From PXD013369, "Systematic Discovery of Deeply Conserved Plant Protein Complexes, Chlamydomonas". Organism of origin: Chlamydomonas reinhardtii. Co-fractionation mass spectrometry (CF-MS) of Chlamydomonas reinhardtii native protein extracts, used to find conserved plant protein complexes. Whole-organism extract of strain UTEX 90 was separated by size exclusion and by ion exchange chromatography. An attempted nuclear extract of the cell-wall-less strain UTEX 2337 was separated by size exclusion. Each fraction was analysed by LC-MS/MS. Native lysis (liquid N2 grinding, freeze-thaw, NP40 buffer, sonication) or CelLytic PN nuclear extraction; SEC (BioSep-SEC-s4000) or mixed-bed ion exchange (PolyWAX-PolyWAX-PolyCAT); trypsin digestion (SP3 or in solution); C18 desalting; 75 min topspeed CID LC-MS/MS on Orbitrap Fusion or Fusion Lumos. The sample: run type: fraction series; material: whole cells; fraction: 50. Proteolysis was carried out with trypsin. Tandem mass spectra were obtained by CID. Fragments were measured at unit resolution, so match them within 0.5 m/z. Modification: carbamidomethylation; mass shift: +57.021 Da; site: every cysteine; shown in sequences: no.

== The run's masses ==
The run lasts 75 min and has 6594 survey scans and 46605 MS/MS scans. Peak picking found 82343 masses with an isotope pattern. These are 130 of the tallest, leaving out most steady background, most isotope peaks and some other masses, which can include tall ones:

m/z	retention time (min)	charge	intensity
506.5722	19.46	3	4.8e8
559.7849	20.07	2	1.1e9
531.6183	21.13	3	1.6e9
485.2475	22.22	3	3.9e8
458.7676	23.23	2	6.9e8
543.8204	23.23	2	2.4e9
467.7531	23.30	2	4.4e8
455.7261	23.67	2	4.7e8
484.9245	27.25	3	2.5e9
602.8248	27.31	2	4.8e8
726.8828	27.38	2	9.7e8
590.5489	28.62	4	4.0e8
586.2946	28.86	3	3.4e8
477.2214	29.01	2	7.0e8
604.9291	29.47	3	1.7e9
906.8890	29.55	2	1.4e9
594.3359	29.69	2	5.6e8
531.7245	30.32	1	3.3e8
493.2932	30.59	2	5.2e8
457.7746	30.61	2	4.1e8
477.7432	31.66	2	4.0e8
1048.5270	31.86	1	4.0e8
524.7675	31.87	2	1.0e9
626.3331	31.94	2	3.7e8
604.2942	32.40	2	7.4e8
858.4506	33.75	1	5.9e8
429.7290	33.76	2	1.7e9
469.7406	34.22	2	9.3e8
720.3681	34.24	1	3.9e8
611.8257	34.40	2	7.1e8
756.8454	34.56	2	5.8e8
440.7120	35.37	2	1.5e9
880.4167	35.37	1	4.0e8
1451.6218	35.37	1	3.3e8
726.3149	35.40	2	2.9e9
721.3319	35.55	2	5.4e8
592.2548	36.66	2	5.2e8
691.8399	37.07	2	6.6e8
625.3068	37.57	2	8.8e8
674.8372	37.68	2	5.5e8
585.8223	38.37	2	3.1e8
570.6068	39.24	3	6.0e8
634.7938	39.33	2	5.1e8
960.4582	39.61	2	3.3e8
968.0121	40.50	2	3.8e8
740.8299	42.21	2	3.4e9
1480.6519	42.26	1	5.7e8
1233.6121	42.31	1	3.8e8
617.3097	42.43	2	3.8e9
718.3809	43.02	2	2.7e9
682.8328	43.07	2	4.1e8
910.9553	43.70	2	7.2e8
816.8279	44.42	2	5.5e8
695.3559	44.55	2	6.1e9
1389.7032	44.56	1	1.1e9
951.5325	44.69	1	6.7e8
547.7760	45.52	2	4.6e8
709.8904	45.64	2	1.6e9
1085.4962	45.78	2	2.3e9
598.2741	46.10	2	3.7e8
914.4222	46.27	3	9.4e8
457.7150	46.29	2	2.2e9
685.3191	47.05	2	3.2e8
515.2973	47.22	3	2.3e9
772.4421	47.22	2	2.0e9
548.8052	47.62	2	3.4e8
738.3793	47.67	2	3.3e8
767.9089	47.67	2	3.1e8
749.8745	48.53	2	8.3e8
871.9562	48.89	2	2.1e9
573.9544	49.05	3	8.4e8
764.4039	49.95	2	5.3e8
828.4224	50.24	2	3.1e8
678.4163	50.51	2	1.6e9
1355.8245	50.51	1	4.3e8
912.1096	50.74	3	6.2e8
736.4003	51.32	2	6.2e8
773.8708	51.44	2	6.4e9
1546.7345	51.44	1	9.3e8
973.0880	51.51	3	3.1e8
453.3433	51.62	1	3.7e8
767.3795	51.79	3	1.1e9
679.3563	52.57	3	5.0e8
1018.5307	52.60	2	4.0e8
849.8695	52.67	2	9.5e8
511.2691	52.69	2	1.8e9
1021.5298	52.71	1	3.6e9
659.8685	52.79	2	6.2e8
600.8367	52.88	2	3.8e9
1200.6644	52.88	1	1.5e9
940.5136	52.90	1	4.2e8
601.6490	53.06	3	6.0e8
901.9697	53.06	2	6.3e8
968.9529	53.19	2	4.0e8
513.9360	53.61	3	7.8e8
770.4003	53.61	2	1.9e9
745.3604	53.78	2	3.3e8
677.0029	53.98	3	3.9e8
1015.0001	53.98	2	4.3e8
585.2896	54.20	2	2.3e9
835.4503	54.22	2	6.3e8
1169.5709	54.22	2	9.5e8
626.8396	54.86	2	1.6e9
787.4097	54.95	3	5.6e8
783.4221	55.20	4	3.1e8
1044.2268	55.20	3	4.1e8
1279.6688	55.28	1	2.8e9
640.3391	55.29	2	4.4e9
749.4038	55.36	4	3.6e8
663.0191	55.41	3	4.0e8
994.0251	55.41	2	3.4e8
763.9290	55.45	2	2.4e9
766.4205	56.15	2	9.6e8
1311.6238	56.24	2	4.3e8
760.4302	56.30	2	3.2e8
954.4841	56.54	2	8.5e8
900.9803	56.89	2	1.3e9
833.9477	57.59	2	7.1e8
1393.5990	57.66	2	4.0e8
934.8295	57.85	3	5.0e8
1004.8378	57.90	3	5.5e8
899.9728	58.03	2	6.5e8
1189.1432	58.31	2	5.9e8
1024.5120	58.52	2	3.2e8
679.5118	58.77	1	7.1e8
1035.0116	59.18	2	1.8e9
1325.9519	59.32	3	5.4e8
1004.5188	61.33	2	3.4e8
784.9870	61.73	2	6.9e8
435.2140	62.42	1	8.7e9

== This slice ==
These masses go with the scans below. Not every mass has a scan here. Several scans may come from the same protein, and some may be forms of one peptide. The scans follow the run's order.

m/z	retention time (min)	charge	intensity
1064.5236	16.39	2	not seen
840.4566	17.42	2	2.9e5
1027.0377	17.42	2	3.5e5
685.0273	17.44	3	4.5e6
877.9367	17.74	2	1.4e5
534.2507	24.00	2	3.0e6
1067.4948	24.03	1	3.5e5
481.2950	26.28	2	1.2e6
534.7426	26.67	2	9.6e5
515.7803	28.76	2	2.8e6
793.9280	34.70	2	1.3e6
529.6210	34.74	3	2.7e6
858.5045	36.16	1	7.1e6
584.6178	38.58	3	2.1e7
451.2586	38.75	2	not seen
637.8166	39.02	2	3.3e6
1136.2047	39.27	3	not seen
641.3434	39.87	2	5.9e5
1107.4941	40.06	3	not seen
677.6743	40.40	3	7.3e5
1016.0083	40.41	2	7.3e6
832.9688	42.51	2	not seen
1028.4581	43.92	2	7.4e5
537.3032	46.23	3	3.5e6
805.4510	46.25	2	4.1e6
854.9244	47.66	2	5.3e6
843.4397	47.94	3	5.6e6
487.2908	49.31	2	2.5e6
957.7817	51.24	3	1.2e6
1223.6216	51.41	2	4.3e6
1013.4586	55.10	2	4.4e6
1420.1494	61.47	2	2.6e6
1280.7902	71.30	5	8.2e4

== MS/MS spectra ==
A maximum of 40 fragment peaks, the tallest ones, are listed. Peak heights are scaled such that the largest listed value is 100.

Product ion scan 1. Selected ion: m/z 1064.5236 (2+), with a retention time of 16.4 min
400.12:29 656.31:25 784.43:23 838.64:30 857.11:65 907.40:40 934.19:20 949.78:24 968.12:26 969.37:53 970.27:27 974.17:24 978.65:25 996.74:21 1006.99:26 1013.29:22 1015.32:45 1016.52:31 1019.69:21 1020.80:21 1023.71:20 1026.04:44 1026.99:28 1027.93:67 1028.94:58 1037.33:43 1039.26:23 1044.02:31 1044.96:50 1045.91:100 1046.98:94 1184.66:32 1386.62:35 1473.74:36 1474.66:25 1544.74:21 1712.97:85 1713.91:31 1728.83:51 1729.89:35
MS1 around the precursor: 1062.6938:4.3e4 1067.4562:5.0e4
Shortlist:
1. TAAATPAASTTSQGQQQQPQR (confidence 99%)
Source protein: Proteasome inhibitor PI31 subunit (CHLRE_07g331000v5, A0A2K3DJV5)
Fragment assignments: y16 (1712.97), y16^2+ (857.11), y8 (969.37), b18 (1728.83), y17^2+ (907.40), y13 (1473.74), b18 M+1 (1729.89), y12 (1386.62), y10 (1184.66), y16 M+1 (1713.91), y3 (400.12), y8 M+1 (970.27), y13 M+1 (1474.66), y19^2+ (978.65), y5 (656.31), y6 (784.43), y14 (1544.74), y18-H2O^2+ (934.19)

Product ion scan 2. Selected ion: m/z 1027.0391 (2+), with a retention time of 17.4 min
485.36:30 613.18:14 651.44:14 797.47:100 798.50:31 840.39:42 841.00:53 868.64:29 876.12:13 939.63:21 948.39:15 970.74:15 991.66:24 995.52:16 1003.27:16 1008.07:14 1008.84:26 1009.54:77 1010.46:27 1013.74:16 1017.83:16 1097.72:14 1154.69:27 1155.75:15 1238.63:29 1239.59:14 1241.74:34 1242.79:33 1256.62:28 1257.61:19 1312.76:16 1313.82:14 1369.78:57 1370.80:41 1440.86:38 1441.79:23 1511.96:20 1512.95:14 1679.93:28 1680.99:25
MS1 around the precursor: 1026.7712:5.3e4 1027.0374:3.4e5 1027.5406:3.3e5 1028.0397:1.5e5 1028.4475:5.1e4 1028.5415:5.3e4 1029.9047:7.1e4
Shortlist:
1. ASGSAPAAAGASGASAAPSKPAAVK (confidence 99%)
Source protein: Uncharacterized protein (CHLRE_11g467400v5, A0A2K3D818)
Fragment assignments: y8 (797.47), b14-H2O (1009.54), y16 (1369.78), y20^2+ (840.39), y16 M+1 (1370.80), y17 (1440.86), y14 (1241.74), y8 M+1 (798.50), y5 (485.36), b17-H2O (1238.63), y9 (868.64), y20 (1679.93), b17 (1256.62), b14-H2O M+1 (1010.46), y13 (1154.69), y20 M+1 (1680.99), y24^2+ (991.66), y17 M+1 (1441.79), y10 (939.63), y18 (1511.96), b17 M+1 (1257.61), y15 (1312.76), y13 M+1 (1155.75), y23^2+ (948.39), y12 (1097.72), y15 M+1 (1313.82), b17-H2O M+1 (1239.59), y18 M+1 (1512.95), y21^2+ (876.12)

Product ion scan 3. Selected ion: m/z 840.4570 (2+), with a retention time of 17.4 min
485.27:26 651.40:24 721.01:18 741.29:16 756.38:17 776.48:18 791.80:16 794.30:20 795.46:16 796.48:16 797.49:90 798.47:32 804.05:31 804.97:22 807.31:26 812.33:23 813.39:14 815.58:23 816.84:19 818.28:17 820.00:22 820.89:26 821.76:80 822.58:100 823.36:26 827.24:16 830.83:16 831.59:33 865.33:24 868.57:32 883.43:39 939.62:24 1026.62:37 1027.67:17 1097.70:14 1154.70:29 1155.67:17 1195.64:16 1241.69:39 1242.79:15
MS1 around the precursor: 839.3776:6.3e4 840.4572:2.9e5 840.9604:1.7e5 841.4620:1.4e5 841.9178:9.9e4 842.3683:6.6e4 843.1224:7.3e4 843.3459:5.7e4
Against scan 2, this peptide measures about 373.16 Da lighter. The two peak together, so the shorter may have broken off the longer in the ion source. Recurring here: scan 2's y5, y8, y9, y10, y12, y13 and y14. Shifted by that mass: scan 2's b17 to 883.43 (b12 here).
Shortlist:
1. PAAAGASGASAAPSKPAAVK (confidence 99%)
Source protein: Uncharacterized protein (CHLRE_11g467400v5, A0A2K3D818)
Fragment assignments: y8 (797.49), b12 (883.43), y14 (1241.69), y11 (1026.62), prec-H2O^2+ (831.59), y9 (868.57), y8 M+1 (798.47), y13 (1154.70), y5 (485.27), b12-H2O (865.33), y10 (939.62), b11 (812.33), b11-H2O (794.30), y17^2+ (721.01), y11 M+1 (1027.67), y18^2+ (756.38), y13 M+1 (1155.67), b10 (741.29), b15 (1195.64), y14 M+1 (1242.79), y12 (1097.70), b11 M+1 (813.39)

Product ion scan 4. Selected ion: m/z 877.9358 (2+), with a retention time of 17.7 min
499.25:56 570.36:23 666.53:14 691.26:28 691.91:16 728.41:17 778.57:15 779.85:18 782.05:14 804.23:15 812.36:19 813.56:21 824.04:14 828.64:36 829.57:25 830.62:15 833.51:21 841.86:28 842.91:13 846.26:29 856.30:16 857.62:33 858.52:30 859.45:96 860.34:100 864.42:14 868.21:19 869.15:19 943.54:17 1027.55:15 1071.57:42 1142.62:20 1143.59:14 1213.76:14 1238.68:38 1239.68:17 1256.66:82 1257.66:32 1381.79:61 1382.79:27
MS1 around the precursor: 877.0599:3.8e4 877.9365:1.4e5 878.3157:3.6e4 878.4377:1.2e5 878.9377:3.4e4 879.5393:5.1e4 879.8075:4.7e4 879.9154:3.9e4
Compared with scan 2, this peptide measures about 298.21 Da lighter. The peaks in common include scan 2's b17. Shifted by that mass: scan 2's y8 to 499.25 (y5 here), y9 to 570.36 (y6 here), y14 to 943.54 (y11 here), y16 to 1071.57 (y13 here), y17 to 1142.62 (y14 here).
Shortlist:
1. ASGSAPAAAGASGASAAPSKPA (confidence 99%)
Source protein: Uncharacterized protein (CHLRE_11g467400v5, A0A2K3D818)
Fragment assignments: b17 (1256.66), y17 (1381.79), y5 (499.25), y13 (1071.57), b17-H2O (1238.68), b17 M+1 (1257.66), y17 M+1 (1382.79), y6 (570.36), b21^2+ or y21-H2O^2+ (833.51), y14 (1142.62), b11 (812.36), y8 (728.41), y11 (943.54), b17-H2O M+1 (1239.68), b14 (1027.55), y15 (1213.76), y14 M+1 (1143.59)

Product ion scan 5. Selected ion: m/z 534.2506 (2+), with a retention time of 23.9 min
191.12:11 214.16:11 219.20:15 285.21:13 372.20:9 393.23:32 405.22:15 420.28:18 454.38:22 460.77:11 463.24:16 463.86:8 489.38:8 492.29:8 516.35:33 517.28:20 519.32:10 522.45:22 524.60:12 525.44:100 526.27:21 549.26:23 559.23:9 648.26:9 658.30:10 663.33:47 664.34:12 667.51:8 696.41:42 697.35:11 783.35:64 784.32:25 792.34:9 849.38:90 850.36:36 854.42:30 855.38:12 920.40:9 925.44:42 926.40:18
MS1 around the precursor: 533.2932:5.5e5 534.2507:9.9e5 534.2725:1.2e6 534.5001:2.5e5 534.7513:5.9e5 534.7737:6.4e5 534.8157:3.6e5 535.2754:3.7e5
Shortlist:
1. FAGENGVMSR (confidence 99%)
Source protein: Uncharacterized protein (CHLRE_11g467400v5, A0A2K3D818)
Fragment assignments: prec-H2O^2+ (525.44), y8 (849.38), y6 (663.33), y8 M+1 (850.36), y3 (393.23), y5 (549.26), b2 (219.20), b4 (405.22), y6 M+1 (664.34), y9^2+ (460.77), a2 (191.12), b7-NH3 (658.30), b5 (519.32), b6-NH3 (559.23), y9 (920.40), y7 (792.34), y4 (492.29)

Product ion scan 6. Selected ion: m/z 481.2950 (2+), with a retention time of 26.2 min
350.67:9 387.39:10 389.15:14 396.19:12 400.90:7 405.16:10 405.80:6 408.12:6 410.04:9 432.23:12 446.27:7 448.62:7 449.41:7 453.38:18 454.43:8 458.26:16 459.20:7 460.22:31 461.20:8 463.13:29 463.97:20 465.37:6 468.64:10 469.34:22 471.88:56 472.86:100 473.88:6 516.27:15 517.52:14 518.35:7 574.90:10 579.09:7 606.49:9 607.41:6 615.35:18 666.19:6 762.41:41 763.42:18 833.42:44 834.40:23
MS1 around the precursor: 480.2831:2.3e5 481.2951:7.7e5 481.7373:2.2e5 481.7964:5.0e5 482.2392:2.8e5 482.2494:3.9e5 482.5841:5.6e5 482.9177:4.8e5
Shortlist:
1. KAFVEVLR (confidence 99%)
Source protein: Phosphomannomutase (CHLRE_14g626900v5, A0A2K3CYC9)
Fragment assignments: prec-H2O^2+ (471.88), y7 (833.42), y6 (762.41), y7 M+1 (834.40), y5 (615.35), y6 M+1 (763.42), y4 (516.27), b4 (446.27)

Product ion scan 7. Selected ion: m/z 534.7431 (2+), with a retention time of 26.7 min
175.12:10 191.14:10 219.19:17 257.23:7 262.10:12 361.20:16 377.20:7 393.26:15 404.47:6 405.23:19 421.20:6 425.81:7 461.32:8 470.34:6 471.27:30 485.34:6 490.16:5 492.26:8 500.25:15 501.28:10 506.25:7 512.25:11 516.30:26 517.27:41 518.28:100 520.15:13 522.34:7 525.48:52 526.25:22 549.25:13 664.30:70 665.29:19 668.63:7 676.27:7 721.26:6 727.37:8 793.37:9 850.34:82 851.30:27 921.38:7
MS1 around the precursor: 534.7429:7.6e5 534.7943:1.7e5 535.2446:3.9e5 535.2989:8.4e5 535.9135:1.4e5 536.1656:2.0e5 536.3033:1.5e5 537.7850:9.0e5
Against scan 5, the neutral mass is about 0.99 Da heavier. Recurring here: scan 5's b2, b4, y3, y4 and y5.
Shortlist:
1. FAGEN(+0.98)GVMSR (confidence 99%)
Source protein: Uncharacterized protein (CHLRE_11g467400v5, A0A2K3D818)
Fragment assignments: y8 (850.34), y6 (664.30), prec-H2O^2+ (525.48), y8 M+1 (851.30), y6 M+1 (665.29), b4 (405.23), b2 (219.19), y3 (393.26), y5 (549.25), b5 (520.15), y2 (262.10), y1 (175.12), a2 (191.14), y7 (793.37), y9^2+ (461.32), y4 (492.26), a4 (377.20), y8^2+ (425.81), y9 (921.38), b7 (676.27)

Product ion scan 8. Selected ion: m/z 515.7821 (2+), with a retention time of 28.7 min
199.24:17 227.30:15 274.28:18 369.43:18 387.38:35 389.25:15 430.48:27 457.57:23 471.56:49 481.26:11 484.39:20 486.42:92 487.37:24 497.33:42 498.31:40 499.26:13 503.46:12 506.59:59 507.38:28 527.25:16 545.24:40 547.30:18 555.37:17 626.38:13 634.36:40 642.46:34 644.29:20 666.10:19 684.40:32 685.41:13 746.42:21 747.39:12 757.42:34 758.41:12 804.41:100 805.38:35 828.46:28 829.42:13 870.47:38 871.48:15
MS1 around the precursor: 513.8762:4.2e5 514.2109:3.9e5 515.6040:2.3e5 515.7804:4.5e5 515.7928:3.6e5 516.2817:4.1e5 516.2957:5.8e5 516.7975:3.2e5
Shortlist:
1. SDADGVVIVR (confidence 99%)
Source protein: Galactose oxidase-like Early set domain-containing protein (CHLRE_17g732350v5, A0A2K3CR29)
Fragment assignments: y4 (486.42), prec-H2O^2+ (506.59), b6 (545.24), y3 (387.38), y7 or b8 (757.42), y6 (642.46), y8 (828.46), y4 M+1 (487.37), b7 (644.29), y2 (274.28), b6-H2O (527.25), b4 (389.25), y8 M+1 (829.42), b7-H2O (626.38)

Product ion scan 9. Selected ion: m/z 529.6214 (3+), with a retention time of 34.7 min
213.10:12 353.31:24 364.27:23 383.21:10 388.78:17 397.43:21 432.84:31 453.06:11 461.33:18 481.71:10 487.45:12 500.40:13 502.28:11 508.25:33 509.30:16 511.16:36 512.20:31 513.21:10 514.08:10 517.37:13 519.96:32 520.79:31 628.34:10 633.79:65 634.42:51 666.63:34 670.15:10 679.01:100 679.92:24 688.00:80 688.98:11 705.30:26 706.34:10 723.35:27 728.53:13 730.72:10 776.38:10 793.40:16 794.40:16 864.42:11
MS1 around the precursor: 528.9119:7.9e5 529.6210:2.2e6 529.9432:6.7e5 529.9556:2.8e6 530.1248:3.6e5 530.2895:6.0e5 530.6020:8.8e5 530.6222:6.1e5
Shortlist:
1. IVAVHAAMAGGTGLYR (confidence 90%)
Source protein: 1-deoxy-D-xylulose-5-phosphate synthase (dxs, O81954)
Fragment assignments: y14^2+ (688.00), a7 (634.42), y4 (508.25), b9^2+ (432.84), y7 (723.35), y7-H2O (705.30), b8^2+ (397.43), b10^2+ (461.33), y8 (794.40), b8 (793.40), y15-H2O^2+ (728.53), b2 (213.10), b9 (864.42), b5-H2O (502.28), y8-H2O (776.38), b4 (383.21)

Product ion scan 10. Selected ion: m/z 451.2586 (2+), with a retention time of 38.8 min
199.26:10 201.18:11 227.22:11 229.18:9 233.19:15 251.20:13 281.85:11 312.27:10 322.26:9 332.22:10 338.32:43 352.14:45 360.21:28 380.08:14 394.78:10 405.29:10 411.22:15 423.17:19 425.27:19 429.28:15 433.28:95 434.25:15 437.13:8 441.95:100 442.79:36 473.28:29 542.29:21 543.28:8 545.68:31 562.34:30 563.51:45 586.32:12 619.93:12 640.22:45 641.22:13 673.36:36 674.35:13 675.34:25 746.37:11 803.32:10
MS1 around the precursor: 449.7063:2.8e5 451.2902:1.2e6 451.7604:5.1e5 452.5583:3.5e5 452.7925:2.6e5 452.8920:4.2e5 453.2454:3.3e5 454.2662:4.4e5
Shortlist:
1. DLSLIANR (confidence 99%)
Source protein: Galactose oxidase-like Early set domain-containing protein (CHLRE_17g732350v5, A0A2K3CR29)
Fragment assignments: prec-H2O^2+ (441.95), y6 (673.36), y4 (473.28), y3 (360.21), b5 (542.29), b4 (429.28), b4-H2O (411.22), y6 M+1 (674.35), y5 (586.32), a2 (201.18), b2 (229.18), b5 M+1 (543.28)

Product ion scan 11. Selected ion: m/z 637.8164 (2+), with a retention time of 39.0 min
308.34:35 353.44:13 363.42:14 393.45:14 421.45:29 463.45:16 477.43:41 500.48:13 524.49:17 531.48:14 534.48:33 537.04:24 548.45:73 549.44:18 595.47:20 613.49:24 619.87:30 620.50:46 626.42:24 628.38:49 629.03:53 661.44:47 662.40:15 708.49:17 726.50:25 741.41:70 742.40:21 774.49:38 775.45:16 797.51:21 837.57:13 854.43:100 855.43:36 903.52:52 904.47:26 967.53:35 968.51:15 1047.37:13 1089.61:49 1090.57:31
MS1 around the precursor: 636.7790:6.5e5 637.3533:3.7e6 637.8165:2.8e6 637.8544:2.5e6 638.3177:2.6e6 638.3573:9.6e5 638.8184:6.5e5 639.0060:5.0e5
Shortlist:
1. SGYILDYTTNK (confidence 99%)
Source protein: Galactose oxidase-like Early set domain-containing protein (CHLRE_17g732350v5, A0A2K3CR29)
Fragment assignments: y7 (854.43), y6 (741.41), prec-H2O^2+ (629.03), y7 M+1 (855.43), b3 (308.34), y8 (967.53), b5 (534.48), b4 (421.45), y5 (626.42), y6 M+1 (742.40), y4 (463.45), y8 M+1 (968.51), a4 (393.45), y7-NH3 (837.57)

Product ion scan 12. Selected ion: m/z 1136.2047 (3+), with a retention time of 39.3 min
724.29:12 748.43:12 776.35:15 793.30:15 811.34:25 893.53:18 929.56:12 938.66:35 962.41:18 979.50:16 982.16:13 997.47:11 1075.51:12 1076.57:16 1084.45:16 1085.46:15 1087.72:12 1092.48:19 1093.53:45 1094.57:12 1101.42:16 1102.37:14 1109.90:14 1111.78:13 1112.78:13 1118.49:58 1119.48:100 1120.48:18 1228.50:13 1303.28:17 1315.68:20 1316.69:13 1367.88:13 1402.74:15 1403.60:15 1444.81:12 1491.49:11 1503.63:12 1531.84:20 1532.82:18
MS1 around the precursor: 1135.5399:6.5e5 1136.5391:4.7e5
Shortlist:
1. LALGATFKPANTTASSPSSTTSSGSSWSSGSSGSSR (confidence 90%)
Source protein: Tocopherol cyclase (CHLRE_01g013801v5, A0A2K3E5Q7)
Fragment assignments: b24^2+ (1118.49), y20^2+ (938.66), y9 (811.34), b16 (1531.84), y14 (1315.68), b16 M+1 (1532.82), y28^2+ (1303.28), y11 (1084.45), y10-H2O (979.50), y9-H2O (793.30), y15 (1402.74), y15 M+1 (1403.60), y21^2+ (982.16), y13 (1228.50), y24^2+ (1111.78), y14 M+1 (1316.69), y16 (1503.63), b15 (1444.81), y20-H2O^2+ (929.56), y8 (724.29), y31^2+ (1491.49), y10 (997.47)

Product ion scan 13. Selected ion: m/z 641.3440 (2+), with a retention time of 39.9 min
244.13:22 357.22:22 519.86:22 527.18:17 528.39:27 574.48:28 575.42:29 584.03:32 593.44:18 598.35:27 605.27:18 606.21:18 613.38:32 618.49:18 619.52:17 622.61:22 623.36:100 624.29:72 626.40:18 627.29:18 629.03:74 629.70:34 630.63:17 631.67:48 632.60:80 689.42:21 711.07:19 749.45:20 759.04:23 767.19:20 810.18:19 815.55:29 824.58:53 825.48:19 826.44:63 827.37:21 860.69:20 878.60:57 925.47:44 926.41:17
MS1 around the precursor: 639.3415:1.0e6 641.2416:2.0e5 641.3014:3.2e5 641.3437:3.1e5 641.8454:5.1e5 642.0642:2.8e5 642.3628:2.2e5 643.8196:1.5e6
Shortlist:
1. DQIVHDVSLQK (confidence 99%)
Source protein: 1-deoxy-D-xylulose-5-phosphate synthase (dxs, O81954)
Fragment assignments: prec-H2O^2+ (632.60), y7 (826.44), y8 (925.47), y10^2+ (584.03), y5 (574.48), y9^2+ (519.86), b2 (244.13), b3 (357.22), y7 M+1 (827.37), y6 (689.42), b5 (593.44), y8 M+1 (926.41)

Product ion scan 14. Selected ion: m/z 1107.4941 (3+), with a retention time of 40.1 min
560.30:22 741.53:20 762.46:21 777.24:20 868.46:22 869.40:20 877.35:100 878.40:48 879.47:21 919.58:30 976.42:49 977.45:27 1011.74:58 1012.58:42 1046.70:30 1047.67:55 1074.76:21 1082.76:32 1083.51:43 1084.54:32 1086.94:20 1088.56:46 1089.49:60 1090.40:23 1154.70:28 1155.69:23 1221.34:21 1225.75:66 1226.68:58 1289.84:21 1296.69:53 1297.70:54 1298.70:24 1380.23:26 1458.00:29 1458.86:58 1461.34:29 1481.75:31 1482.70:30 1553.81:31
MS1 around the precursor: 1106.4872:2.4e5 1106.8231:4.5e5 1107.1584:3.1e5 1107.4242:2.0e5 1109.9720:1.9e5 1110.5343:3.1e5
Shortlist:
1. CRERGVPN(+0.98)PDDDAVAGGQQAAFGVSPCSTSGR with an M+1 precursor (confidence 40%)
Source protein: Galactose oxidase-like Early set domain-containing protein (CHLRE_17g732350v5, A0A2K3CR29), if the peptide is right
Fragment assignments: y12 (1225.75), y12 M+1 (1226.68), b11 (1297.70), y13 (1296.69), b21^2+ (1083.51), y11 (1154.70), b11 M+1 (1298.70), y11 M+1 (1155.69), b21-H2O^2+ (1074.76), y15^2+ (777.24), b6-NH3 (741.53)

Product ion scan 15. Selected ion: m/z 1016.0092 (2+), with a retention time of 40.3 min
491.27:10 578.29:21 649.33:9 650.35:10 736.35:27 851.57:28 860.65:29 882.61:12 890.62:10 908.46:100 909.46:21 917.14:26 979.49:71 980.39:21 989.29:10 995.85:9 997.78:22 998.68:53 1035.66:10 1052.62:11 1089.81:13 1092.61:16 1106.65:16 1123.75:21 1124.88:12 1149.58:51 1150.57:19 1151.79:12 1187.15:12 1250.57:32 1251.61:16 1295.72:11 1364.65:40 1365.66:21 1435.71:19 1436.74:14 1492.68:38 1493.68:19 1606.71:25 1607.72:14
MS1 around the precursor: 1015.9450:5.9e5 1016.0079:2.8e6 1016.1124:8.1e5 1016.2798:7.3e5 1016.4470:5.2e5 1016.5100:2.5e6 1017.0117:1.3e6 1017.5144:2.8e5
Shortlist:
1. VVILNGANTGLAGDSASGGDSR (confidence 99%)
Source protein: Galactose oxidase-like Early set domain-containing protein (CHLRE_17g732350v5, A0A2K3CR29)
Fragment assignments: y10 (908.46), y11 (979.49), y13 (1149.58), y15 (1364.65), y17 (1492.68), y14 (1250.57), y19^2+ (860.65), y19-H2O^2+ or y9 (851.57), y8 (736.35), y20^2+ (917.14), y18 (1606.71), y15 M+1 (1365.66), y10 M+1 (909.46), y11 M+1 (980.39), b12 (1123.75), y6 (578.29), y17 M+1 (1493.68), y16 (1435.71), y13 M+1 (1150.57), y12 (1092.61), b12-NH3 (1106.65), y14 M+1 (1251.61), y18 M+1 (1607.72), y16 M+1 (1436.74), b12 M+1 (1124.88), b9 (882.61), b11 (1052.62), b14 (1295.72), y5 (491.27), b11-NH3 (1035.66), b7-NH3 (650.35), y7 (649.33)

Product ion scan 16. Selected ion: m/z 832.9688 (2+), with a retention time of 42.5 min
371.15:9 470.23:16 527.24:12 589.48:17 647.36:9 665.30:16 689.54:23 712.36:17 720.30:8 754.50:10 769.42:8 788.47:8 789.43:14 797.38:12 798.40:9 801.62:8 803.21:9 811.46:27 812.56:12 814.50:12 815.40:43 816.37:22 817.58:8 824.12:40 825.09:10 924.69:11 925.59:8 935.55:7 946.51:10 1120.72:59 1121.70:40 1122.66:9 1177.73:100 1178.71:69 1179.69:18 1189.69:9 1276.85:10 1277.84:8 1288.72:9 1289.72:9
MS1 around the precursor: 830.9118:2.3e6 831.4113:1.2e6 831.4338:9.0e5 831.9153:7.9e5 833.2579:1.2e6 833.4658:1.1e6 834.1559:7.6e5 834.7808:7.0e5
Shortlist:
1. SAETVGPVLVHVVTEK (confidence 90%)
Source protein: 1-deoxy-D-xylulose-5-phosphate synthase (dxs, O81954)
Fragment assignments: y11 (1177.73), y11 M+1 (1178.71), y10 (1120.72), prec-H2O^2+ (824.12), y10 M+1 (1121.70), y7 (811.46), y13^2+ (689.54), y6 (712.36), y11^2+ (589.48), b5-H2O (470.23), y15^2+ (789.43), y7 M+1 (812.56), b6-H2O (527.24), y8 (924.69), y12 (1276.85), b13 (1288.72), b4-H2O (371.15), b12 (1189.69), b13 M+1 (1289.72), y12 M+1 (1277.84), b10-H2O (935.55)

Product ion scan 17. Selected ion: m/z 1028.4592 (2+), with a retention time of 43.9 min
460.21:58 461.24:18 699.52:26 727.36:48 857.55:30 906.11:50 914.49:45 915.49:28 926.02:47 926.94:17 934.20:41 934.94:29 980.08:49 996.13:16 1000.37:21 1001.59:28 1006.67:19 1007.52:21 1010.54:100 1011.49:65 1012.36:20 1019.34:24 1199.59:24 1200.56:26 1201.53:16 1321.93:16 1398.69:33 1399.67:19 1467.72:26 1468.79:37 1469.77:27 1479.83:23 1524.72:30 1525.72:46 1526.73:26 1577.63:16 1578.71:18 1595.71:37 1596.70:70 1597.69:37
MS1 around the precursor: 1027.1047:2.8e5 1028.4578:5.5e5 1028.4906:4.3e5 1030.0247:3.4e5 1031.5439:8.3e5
Shortlist:
1. MGGPGMGPGGGPGMGPGSGVPGMR with an M+1 precursor (confidence 90%)
Source protein: Proteasome inhibitor PI31 subunit (CHLRE_07g331000v5, A0A2K3DJV5)
Fragment assignments: b13 (1010.54), b13 M+1 (1011.49), y4 (460.21), y10 (914.49), y22^2+ (934.20), b20 (1595.71), y18 (1524.72), y9 (857.55), y10 M+1 (915.49), y17 (1467.72), y13 (1199.59), y4 M+1 (461.24), b20-NH3 (1578.71), b20-H2O (1577.63)

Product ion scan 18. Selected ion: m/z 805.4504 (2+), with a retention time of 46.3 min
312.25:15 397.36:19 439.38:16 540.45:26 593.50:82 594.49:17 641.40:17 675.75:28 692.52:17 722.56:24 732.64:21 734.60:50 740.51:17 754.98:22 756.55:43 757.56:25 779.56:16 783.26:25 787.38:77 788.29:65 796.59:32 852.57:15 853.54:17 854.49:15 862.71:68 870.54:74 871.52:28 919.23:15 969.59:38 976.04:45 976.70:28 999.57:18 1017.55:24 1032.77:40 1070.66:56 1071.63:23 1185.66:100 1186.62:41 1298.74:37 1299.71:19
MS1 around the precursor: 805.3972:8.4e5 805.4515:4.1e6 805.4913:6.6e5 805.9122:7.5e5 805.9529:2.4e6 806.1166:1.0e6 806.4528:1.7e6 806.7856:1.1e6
Shortlist:
1. TPLLDTVNYPVHLK (confidence 99%)
Source protein: 1-deoxy-D-xylulose-5-phosphate synthase (dxs, O81954)
Fragment assignments: y10 (1185.66), y5 or y10^2+ (593.50), y7 (870.54), y9 (1070.66), y6 (756.55), y10 M+1 (1186.62), y8 (969.59), y11 (1298.74), prec-H2O^2+ (796.59), y7 M+1 (871.52), b5 (540.45), y6 M+1 (757.56), b9 (1017.55), y9 M+1 (1071.63), y13^2+ (754.98), b13^2+ (732.64), y3 or a4 (397.36), y11 M+1 (1299.71), b9-H2O (999.57), y7-NH3 (853.54), b6 (641.40), b7 (740.51), b3 (312.25), y7-H2O (852.57)

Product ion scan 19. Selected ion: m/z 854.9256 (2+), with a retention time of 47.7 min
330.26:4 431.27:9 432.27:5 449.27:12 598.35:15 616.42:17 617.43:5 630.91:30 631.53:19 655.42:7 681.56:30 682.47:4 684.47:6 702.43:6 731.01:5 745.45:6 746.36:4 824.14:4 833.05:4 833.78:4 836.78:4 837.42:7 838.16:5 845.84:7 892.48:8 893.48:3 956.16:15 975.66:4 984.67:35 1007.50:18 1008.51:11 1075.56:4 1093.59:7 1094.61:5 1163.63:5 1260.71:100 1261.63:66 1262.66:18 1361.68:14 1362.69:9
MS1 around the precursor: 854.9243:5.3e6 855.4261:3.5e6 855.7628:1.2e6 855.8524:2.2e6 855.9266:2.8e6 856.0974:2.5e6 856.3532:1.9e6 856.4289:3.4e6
Shortlist:
1. FTVTPGVDFEPSPTSK (confidence 99%)
Source protein: Galactose oxidase-like Early set domain-containing protein (CHLRE_17g732350v5, A0A2K3CR29)
Fragment assignments: y12 (1260.71), y12 M+1 (1261.63), y12^2+ (630.91), y13^2+ (681.56), y9 (1007.50), y6 (616.42), y6-H2O (598.35), y13 (1361.68), b4 (449.27), y9 M+1 (1008.51), y13 M+1 (1362.69), b4-H2O (431.27), y8 (892.48), b10 (1093.59), b7-H2O (684.47), y7 (745.45), b7 (702.43), y6 M+1 (617.43), y11 (1163.63), y14^2+ (731.01), b10 M+1 (1094.61), b10-H2O (1075.56), b3-H2O (330.26), y7 M+1 (746.36), y8 M+1 (893.48)

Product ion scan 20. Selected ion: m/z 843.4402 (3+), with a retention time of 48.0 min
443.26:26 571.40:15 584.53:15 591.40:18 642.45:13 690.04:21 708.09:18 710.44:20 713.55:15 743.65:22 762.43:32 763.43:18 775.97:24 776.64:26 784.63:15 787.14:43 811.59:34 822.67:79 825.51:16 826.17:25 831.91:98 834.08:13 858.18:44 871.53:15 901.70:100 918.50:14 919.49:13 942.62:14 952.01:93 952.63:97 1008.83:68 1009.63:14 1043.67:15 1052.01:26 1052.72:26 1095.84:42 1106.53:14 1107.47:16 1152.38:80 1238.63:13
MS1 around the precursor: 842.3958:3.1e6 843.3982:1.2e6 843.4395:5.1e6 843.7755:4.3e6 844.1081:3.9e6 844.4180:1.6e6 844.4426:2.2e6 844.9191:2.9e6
Shortlist:
1. QPISSLTSAASAAASAATASAAAKPNGR (confidence 99%)
Source protein: Uncharacterized protein (CHLRE_11g467400v5, A0A2K3D818)
Fragment assignments: y21^2+ (901.70), y22^2+ (952.01), y26^2+ (1152.38), y19^2+ (822.67), y23^2+ (1008.83), y20^2+ (858.18), y18^2+ (787.14), y25^2+ (1095.84), y4 (443.26), y24^2+ (1052.01), y17^2+ or b17^2+ (743.65), b7-NH3 (710.44), y16^2+ or b16^2+ (708.09), y7 (713.55), y5 (571.40), y8 (784.63), y9 (871.53), y10 (942.62), b14-H2O (1238.63), y6 (642.45)

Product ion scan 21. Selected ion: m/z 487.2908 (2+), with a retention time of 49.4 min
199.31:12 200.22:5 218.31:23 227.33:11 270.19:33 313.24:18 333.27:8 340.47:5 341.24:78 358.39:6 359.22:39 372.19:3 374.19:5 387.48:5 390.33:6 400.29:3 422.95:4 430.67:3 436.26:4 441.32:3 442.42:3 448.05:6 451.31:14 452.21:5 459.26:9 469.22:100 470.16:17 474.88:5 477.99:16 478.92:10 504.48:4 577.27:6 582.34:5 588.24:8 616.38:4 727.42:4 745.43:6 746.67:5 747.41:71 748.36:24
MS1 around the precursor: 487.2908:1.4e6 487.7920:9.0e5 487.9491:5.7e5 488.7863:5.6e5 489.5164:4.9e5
Shortlist:
1. LIGLEIMGK (confidence 98%)
Source protein: Galactose oxidase-like Early set domain-containing protein (CHLRE_17g732350v5, A0A2K3CR29)
Fragment assignments: y7 (747.41), y7 M+1 (748.36), a2 (199.31), b2 (227.33), y5 (577.27), y7^2+ (374.19)

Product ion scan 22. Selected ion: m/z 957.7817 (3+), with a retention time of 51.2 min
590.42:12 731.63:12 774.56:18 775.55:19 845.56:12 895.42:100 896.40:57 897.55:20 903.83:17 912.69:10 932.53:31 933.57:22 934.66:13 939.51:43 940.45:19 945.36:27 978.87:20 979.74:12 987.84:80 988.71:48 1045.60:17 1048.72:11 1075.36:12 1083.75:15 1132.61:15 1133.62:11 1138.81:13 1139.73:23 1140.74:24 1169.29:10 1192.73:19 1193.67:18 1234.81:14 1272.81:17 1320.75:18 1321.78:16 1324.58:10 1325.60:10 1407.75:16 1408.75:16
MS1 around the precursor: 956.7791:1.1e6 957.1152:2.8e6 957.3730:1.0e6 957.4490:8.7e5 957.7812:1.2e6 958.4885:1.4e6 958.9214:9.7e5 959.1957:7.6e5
Shortlist:
1. RDESEYDPFGAGHSSTSISAALGMAVGR with an M+3 precursor (confidence 90%)
Source protein: 1-deoxy-D-xylulose-5-phosphate synthase (dxs, O81954)
Fragment assignments: b7 (895.42), y21^2+ (987.84), b7 M+1 (896.40), y10 (932.53), y10 M+1 (933.57), y8 (774.56), y14 (1320.75), y11 (1045.60), y15 M+1 (1408.75), y14 M+1 (1321.78), y15 (1407.75), y12 (1132.61), b21^2+ (1083.75), y25^2+ (1234.81), y6 (590.42), y9 (845.56), b13^2+ (731.63), y12 M+1 (1133.62), b12 (1324.58), b17^2+ (912.69), b12 M+1 (1325.60)

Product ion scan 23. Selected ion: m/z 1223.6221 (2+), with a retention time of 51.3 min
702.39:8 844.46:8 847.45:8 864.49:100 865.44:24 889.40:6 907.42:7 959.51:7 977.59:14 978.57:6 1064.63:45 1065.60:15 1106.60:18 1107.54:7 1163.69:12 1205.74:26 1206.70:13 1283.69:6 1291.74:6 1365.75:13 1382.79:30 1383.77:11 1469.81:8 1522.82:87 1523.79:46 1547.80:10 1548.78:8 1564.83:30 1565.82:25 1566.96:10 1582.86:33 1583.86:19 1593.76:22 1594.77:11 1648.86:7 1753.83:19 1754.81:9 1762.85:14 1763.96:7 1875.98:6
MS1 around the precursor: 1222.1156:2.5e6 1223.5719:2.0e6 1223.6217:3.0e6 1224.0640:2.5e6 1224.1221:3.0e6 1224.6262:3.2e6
Shortlist:
1. NMIVILNDNQQVSLPTQYNNK (confidence 90%)
Source protein: 1-deoxy-D-xylulose-5-phosphate synthase (dxs, O81954)
Fragment assignments: y7 (864.49), y9 (1064.63), b14 (1582.86), b12 (1382.79), b14-H2O (1564.83), y7 M+1 (865.44), b14 M+1 (1583.86), y9 M+1 (1065.60), y8 (977.59), y15 (1762.85), b12-NH3 (1365.75), y10 (1163.69), b12 M+1 (1383.77), y7-NH3 (847.45), b13 (1469.81), y14 (1648.86), y8-H2O (959.51), y11 (1291.74), y8 M+1 (978.57), y16 (1875.98), b11 (1283.69)

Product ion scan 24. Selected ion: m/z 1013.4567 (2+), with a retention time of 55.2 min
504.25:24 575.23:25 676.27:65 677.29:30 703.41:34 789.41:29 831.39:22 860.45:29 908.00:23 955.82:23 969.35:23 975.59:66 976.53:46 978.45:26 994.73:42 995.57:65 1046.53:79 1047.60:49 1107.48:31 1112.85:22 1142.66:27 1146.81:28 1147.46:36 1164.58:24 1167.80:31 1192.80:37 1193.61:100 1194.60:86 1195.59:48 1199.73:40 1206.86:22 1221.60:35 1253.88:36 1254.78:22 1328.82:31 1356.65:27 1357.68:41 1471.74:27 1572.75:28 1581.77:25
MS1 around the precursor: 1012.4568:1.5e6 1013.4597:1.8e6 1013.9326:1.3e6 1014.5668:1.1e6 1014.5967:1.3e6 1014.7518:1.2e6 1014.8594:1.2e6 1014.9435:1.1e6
Shortlist:
1. AMSYTNYFADALTAEAER with an M+2 precursor (confidence 99%)
Source protein: 1-deoxy-D-xylulose-5-phosphate synthase (dxs, O81954)
Fragment assignments: y11 (1193.61), y11 M+1 (1194.60), y10 (1046.53), y9 (975.59), y6 (676.27), y10 M+1 (1047.60), y9 M+1 (976.53), b10-NH3 (1147.46), y6 M+1 (677.29), y7 (789.41), y8 (860.45), y12 (1356.65), b8 (978.45), y5 (575.23), b10 (1164.58), y4 (504.25), b7 (831.39)

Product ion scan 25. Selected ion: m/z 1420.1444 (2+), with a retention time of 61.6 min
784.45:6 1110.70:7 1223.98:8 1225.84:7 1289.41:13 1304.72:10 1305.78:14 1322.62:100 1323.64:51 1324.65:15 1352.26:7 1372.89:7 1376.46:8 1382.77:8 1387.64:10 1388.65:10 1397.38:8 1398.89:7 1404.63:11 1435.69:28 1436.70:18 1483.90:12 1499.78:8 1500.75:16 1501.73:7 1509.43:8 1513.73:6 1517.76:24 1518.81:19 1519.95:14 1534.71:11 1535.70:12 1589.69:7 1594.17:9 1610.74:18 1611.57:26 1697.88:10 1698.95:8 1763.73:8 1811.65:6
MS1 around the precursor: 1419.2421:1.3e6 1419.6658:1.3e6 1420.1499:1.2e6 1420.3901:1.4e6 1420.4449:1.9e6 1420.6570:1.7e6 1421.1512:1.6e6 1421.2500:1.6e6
Shortlist:
1. SEQIYYPFNYVLPSGYMFTFCGR (confidence 90%)
Source protein: Galactose oxidase-like Early set domain-containing protein (CHLRE_17g732350v5, A0A2K3CR29)
Fragment assignments: y11 (1322.62), y11 M+1 (1323.64), y12 (1435.69), b12 (1517.76), b12 M+1 (1518.81), y12 M+1 (1436.70), b12-NH3 (1500.75), b10 (1305.78), y13 M+1 (1535.70), y13 (1534.71), b11 (1404.63), y14 (1697.88), b11-NH3 (1387.64), b11-NH3 M+1 (1388.65), y14 M+1 (1698.95), b12-H2O (1499.78), b12-NH3 M+1 (1501.73), b6 (784.45)

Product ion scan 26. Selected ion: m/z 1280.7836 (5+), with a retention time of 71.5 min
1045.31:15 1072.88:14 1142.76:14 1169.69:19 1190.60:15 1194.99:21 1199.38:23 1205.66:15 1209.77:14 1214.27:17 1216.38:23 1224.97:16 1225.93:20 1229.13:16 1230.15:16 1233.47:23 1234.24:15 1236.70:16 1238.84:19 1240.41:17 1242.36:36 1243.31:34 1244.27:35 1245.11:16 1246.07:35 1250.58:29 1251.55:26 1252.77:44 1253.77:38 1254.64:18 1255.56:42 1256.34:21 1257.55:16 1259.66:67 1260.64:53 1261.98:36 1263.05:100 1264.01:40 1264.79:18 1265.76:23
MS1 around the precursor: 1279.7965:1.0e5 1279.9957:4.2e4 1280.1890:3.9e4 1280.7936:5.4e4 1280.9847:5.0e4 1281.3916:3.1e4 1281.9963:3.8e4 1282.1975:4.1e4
Shortlist: no reliable match

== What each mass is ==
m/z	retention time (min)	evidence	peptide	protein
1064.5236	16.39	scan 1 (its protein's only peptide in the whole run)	TAAATPAASTTSQGQQQQPQR	Proteasome inhibitor PI31 subunit (A0A2K3DJV5) (rests on one peptide)
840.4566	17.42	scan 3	PAAAGASGASAAPSKPAAVK	Uncharacterized protein (A0A2K3D818)
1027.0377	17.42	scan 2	ASGSAPAAAGASGASAAPSKPAAVK	Uncharacterized protein (A0A2K3D818)
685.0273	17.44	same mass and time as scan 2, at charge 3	ASGSAPAAAGASGASAAPSKPAAVK	Uncharacterized protein (A0A2K3D818)
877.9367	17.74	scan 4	ASGSAPAAAGASGASAAPSKPA	Uncharacterized protein (A0A2K3D818)
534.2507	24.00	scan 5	FAGENGVMSR	Uncharacterized protein (A0A2K3D818)
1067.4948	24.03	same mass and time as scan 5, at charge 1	FAGENGVMSR	Uncharacterized protein (A0A2K3D818)
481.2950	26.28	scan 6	KAFVEVLR	Phosphomannomutase (A0A2K3CYC9)
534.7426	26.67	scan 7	FAGEN(+0.98)GVMSR	Uncharacterized protein (A0A2K3D818)
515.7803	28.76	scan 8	SDADGVVIVR	Galactose oxidase-like Early set domain-containing protein (A0A2K3CR29)
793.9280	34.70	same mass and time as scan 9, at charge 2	IVAVHAAMAGGTGLYR	dxs
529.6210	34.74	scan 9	IVAVHAAMAGGTGLYR	dxs
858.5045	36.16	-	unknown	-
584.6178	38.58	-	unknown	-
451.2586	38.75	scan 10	DLSLIANR	Galactose oxidase-like Early set domain-containing protein (A0A2K3CR29)
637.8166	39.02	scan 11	SGYILDYTTNK	Galactose oxidase-like Early set domain-containing protein (A0A2K3CR29)
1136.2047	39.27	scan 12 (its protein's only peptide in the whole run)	LALGATFKPANTTASSPSSTTSSGSSWSSGSSGSSR	Tocopherol cyclase (A0A2K3E5Q7) (rests on one peptide)
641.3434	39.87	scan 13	DQIVHDVSLQK	dxs
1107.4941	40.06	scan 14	CRERGVPN(+0.98)PDDDAVAGGQQAAFGVSPCSTSGR with an M+1 precursor (only a guess)	Galactose oxidase-like Early set domain-containing protein (A0A2K3CR29), if the peptide is right
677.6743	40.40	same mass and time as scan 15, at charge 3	VVILNGANTGLAGDSASGGDSR	Galactose oxidase-like Early set domain-containing protein (A0A2K3CR29)
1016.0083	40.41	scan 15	VVILNGANTGLAGDSASGGDSR	Galactose oxidase-like Early set domain-containing protein (A0A2K3CR29)
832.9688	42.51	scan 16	SAETVGPVLVHVVTEK	dxs
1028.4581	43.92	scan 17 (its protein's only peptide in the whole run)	MGGPGMGPGGGPGMGPGSGVPGMR with an M+1 precursor	Proteasome inhibitor PI31 subunit (A0A2K3DJV5) (rests on one peptide)
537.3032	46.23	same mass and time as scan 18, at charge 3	TPLLDTVNYPVHLK	dxs
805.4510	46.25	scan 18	TPLLDTVNYPVHLK	dxs
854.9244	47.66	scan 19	FTVTPGVDFEPSPTSK	Galactose oxidase-like Early set domain-containing protein (A0A2K3CR29)
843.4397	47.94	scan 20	QPISSLTSAASAAASAATASAAAKPNGR	Uncharacterized protein (A0A2K3D818)
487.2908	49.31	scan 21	LIGLEIMGK	Galactose oxidase-like Early set domain-containing protein (A0A2K3CR29)
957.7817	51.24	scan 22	RDESEYDPFGAGHSSTSISAALGMAVGR with an M+3 precursor	dxs
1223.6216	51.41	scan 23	NMIVILNDNQQVSLPTQYNNK	dxs
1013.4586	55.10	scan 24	AMSYTNYFADALTAEAER with an M+2 precursor	dxs
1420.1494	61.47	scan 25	SEQIYYPFNYVLPSGYMFTFCGR	Galactose oxidase-like Early set domain-containing protein (A0A2K3CR29)
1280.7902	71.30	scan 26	unknown	-

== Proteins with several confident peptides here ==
- Scans 1 and 17: 2 peptides of Proteasome inhibitor PI31 subunit (CHLRE_07g331000v5, A0A2K3DJV5). These scans cover residues 198-218 and 306-329 of its 377 residues.
- Scans 2, 3, 4, 5, 7 and 20: 5 peptides of Uncharacterized protein (CHLRE_11g467400v5, A0A2K3D818). These scans cover residues 409-446 and 502-526 of its 602 residues.
- Scans 8, 10, 11, 15, 19, 21 and 25: 7 peptides of Galactose oxidase-like Early set domain-containing protein (CHLRE_17g732350v5, A0A2K3CR29). These scans cover residues 738-771, 821-828, 872-893, 949-964 and 1034-1052 of its 1109 residues. Scan 14 may belong here too.
- Scans 9, 13, 16, 18, 22, 23 and 24: 7 peptides of 1-deoxy-D-xylulose-5-phosphate synthase (dxs, O81954). These scans cover residues 79-92, 181-208, 244-264, 354-369, 403-420, 424-439 and 486-496 of its 735 residues.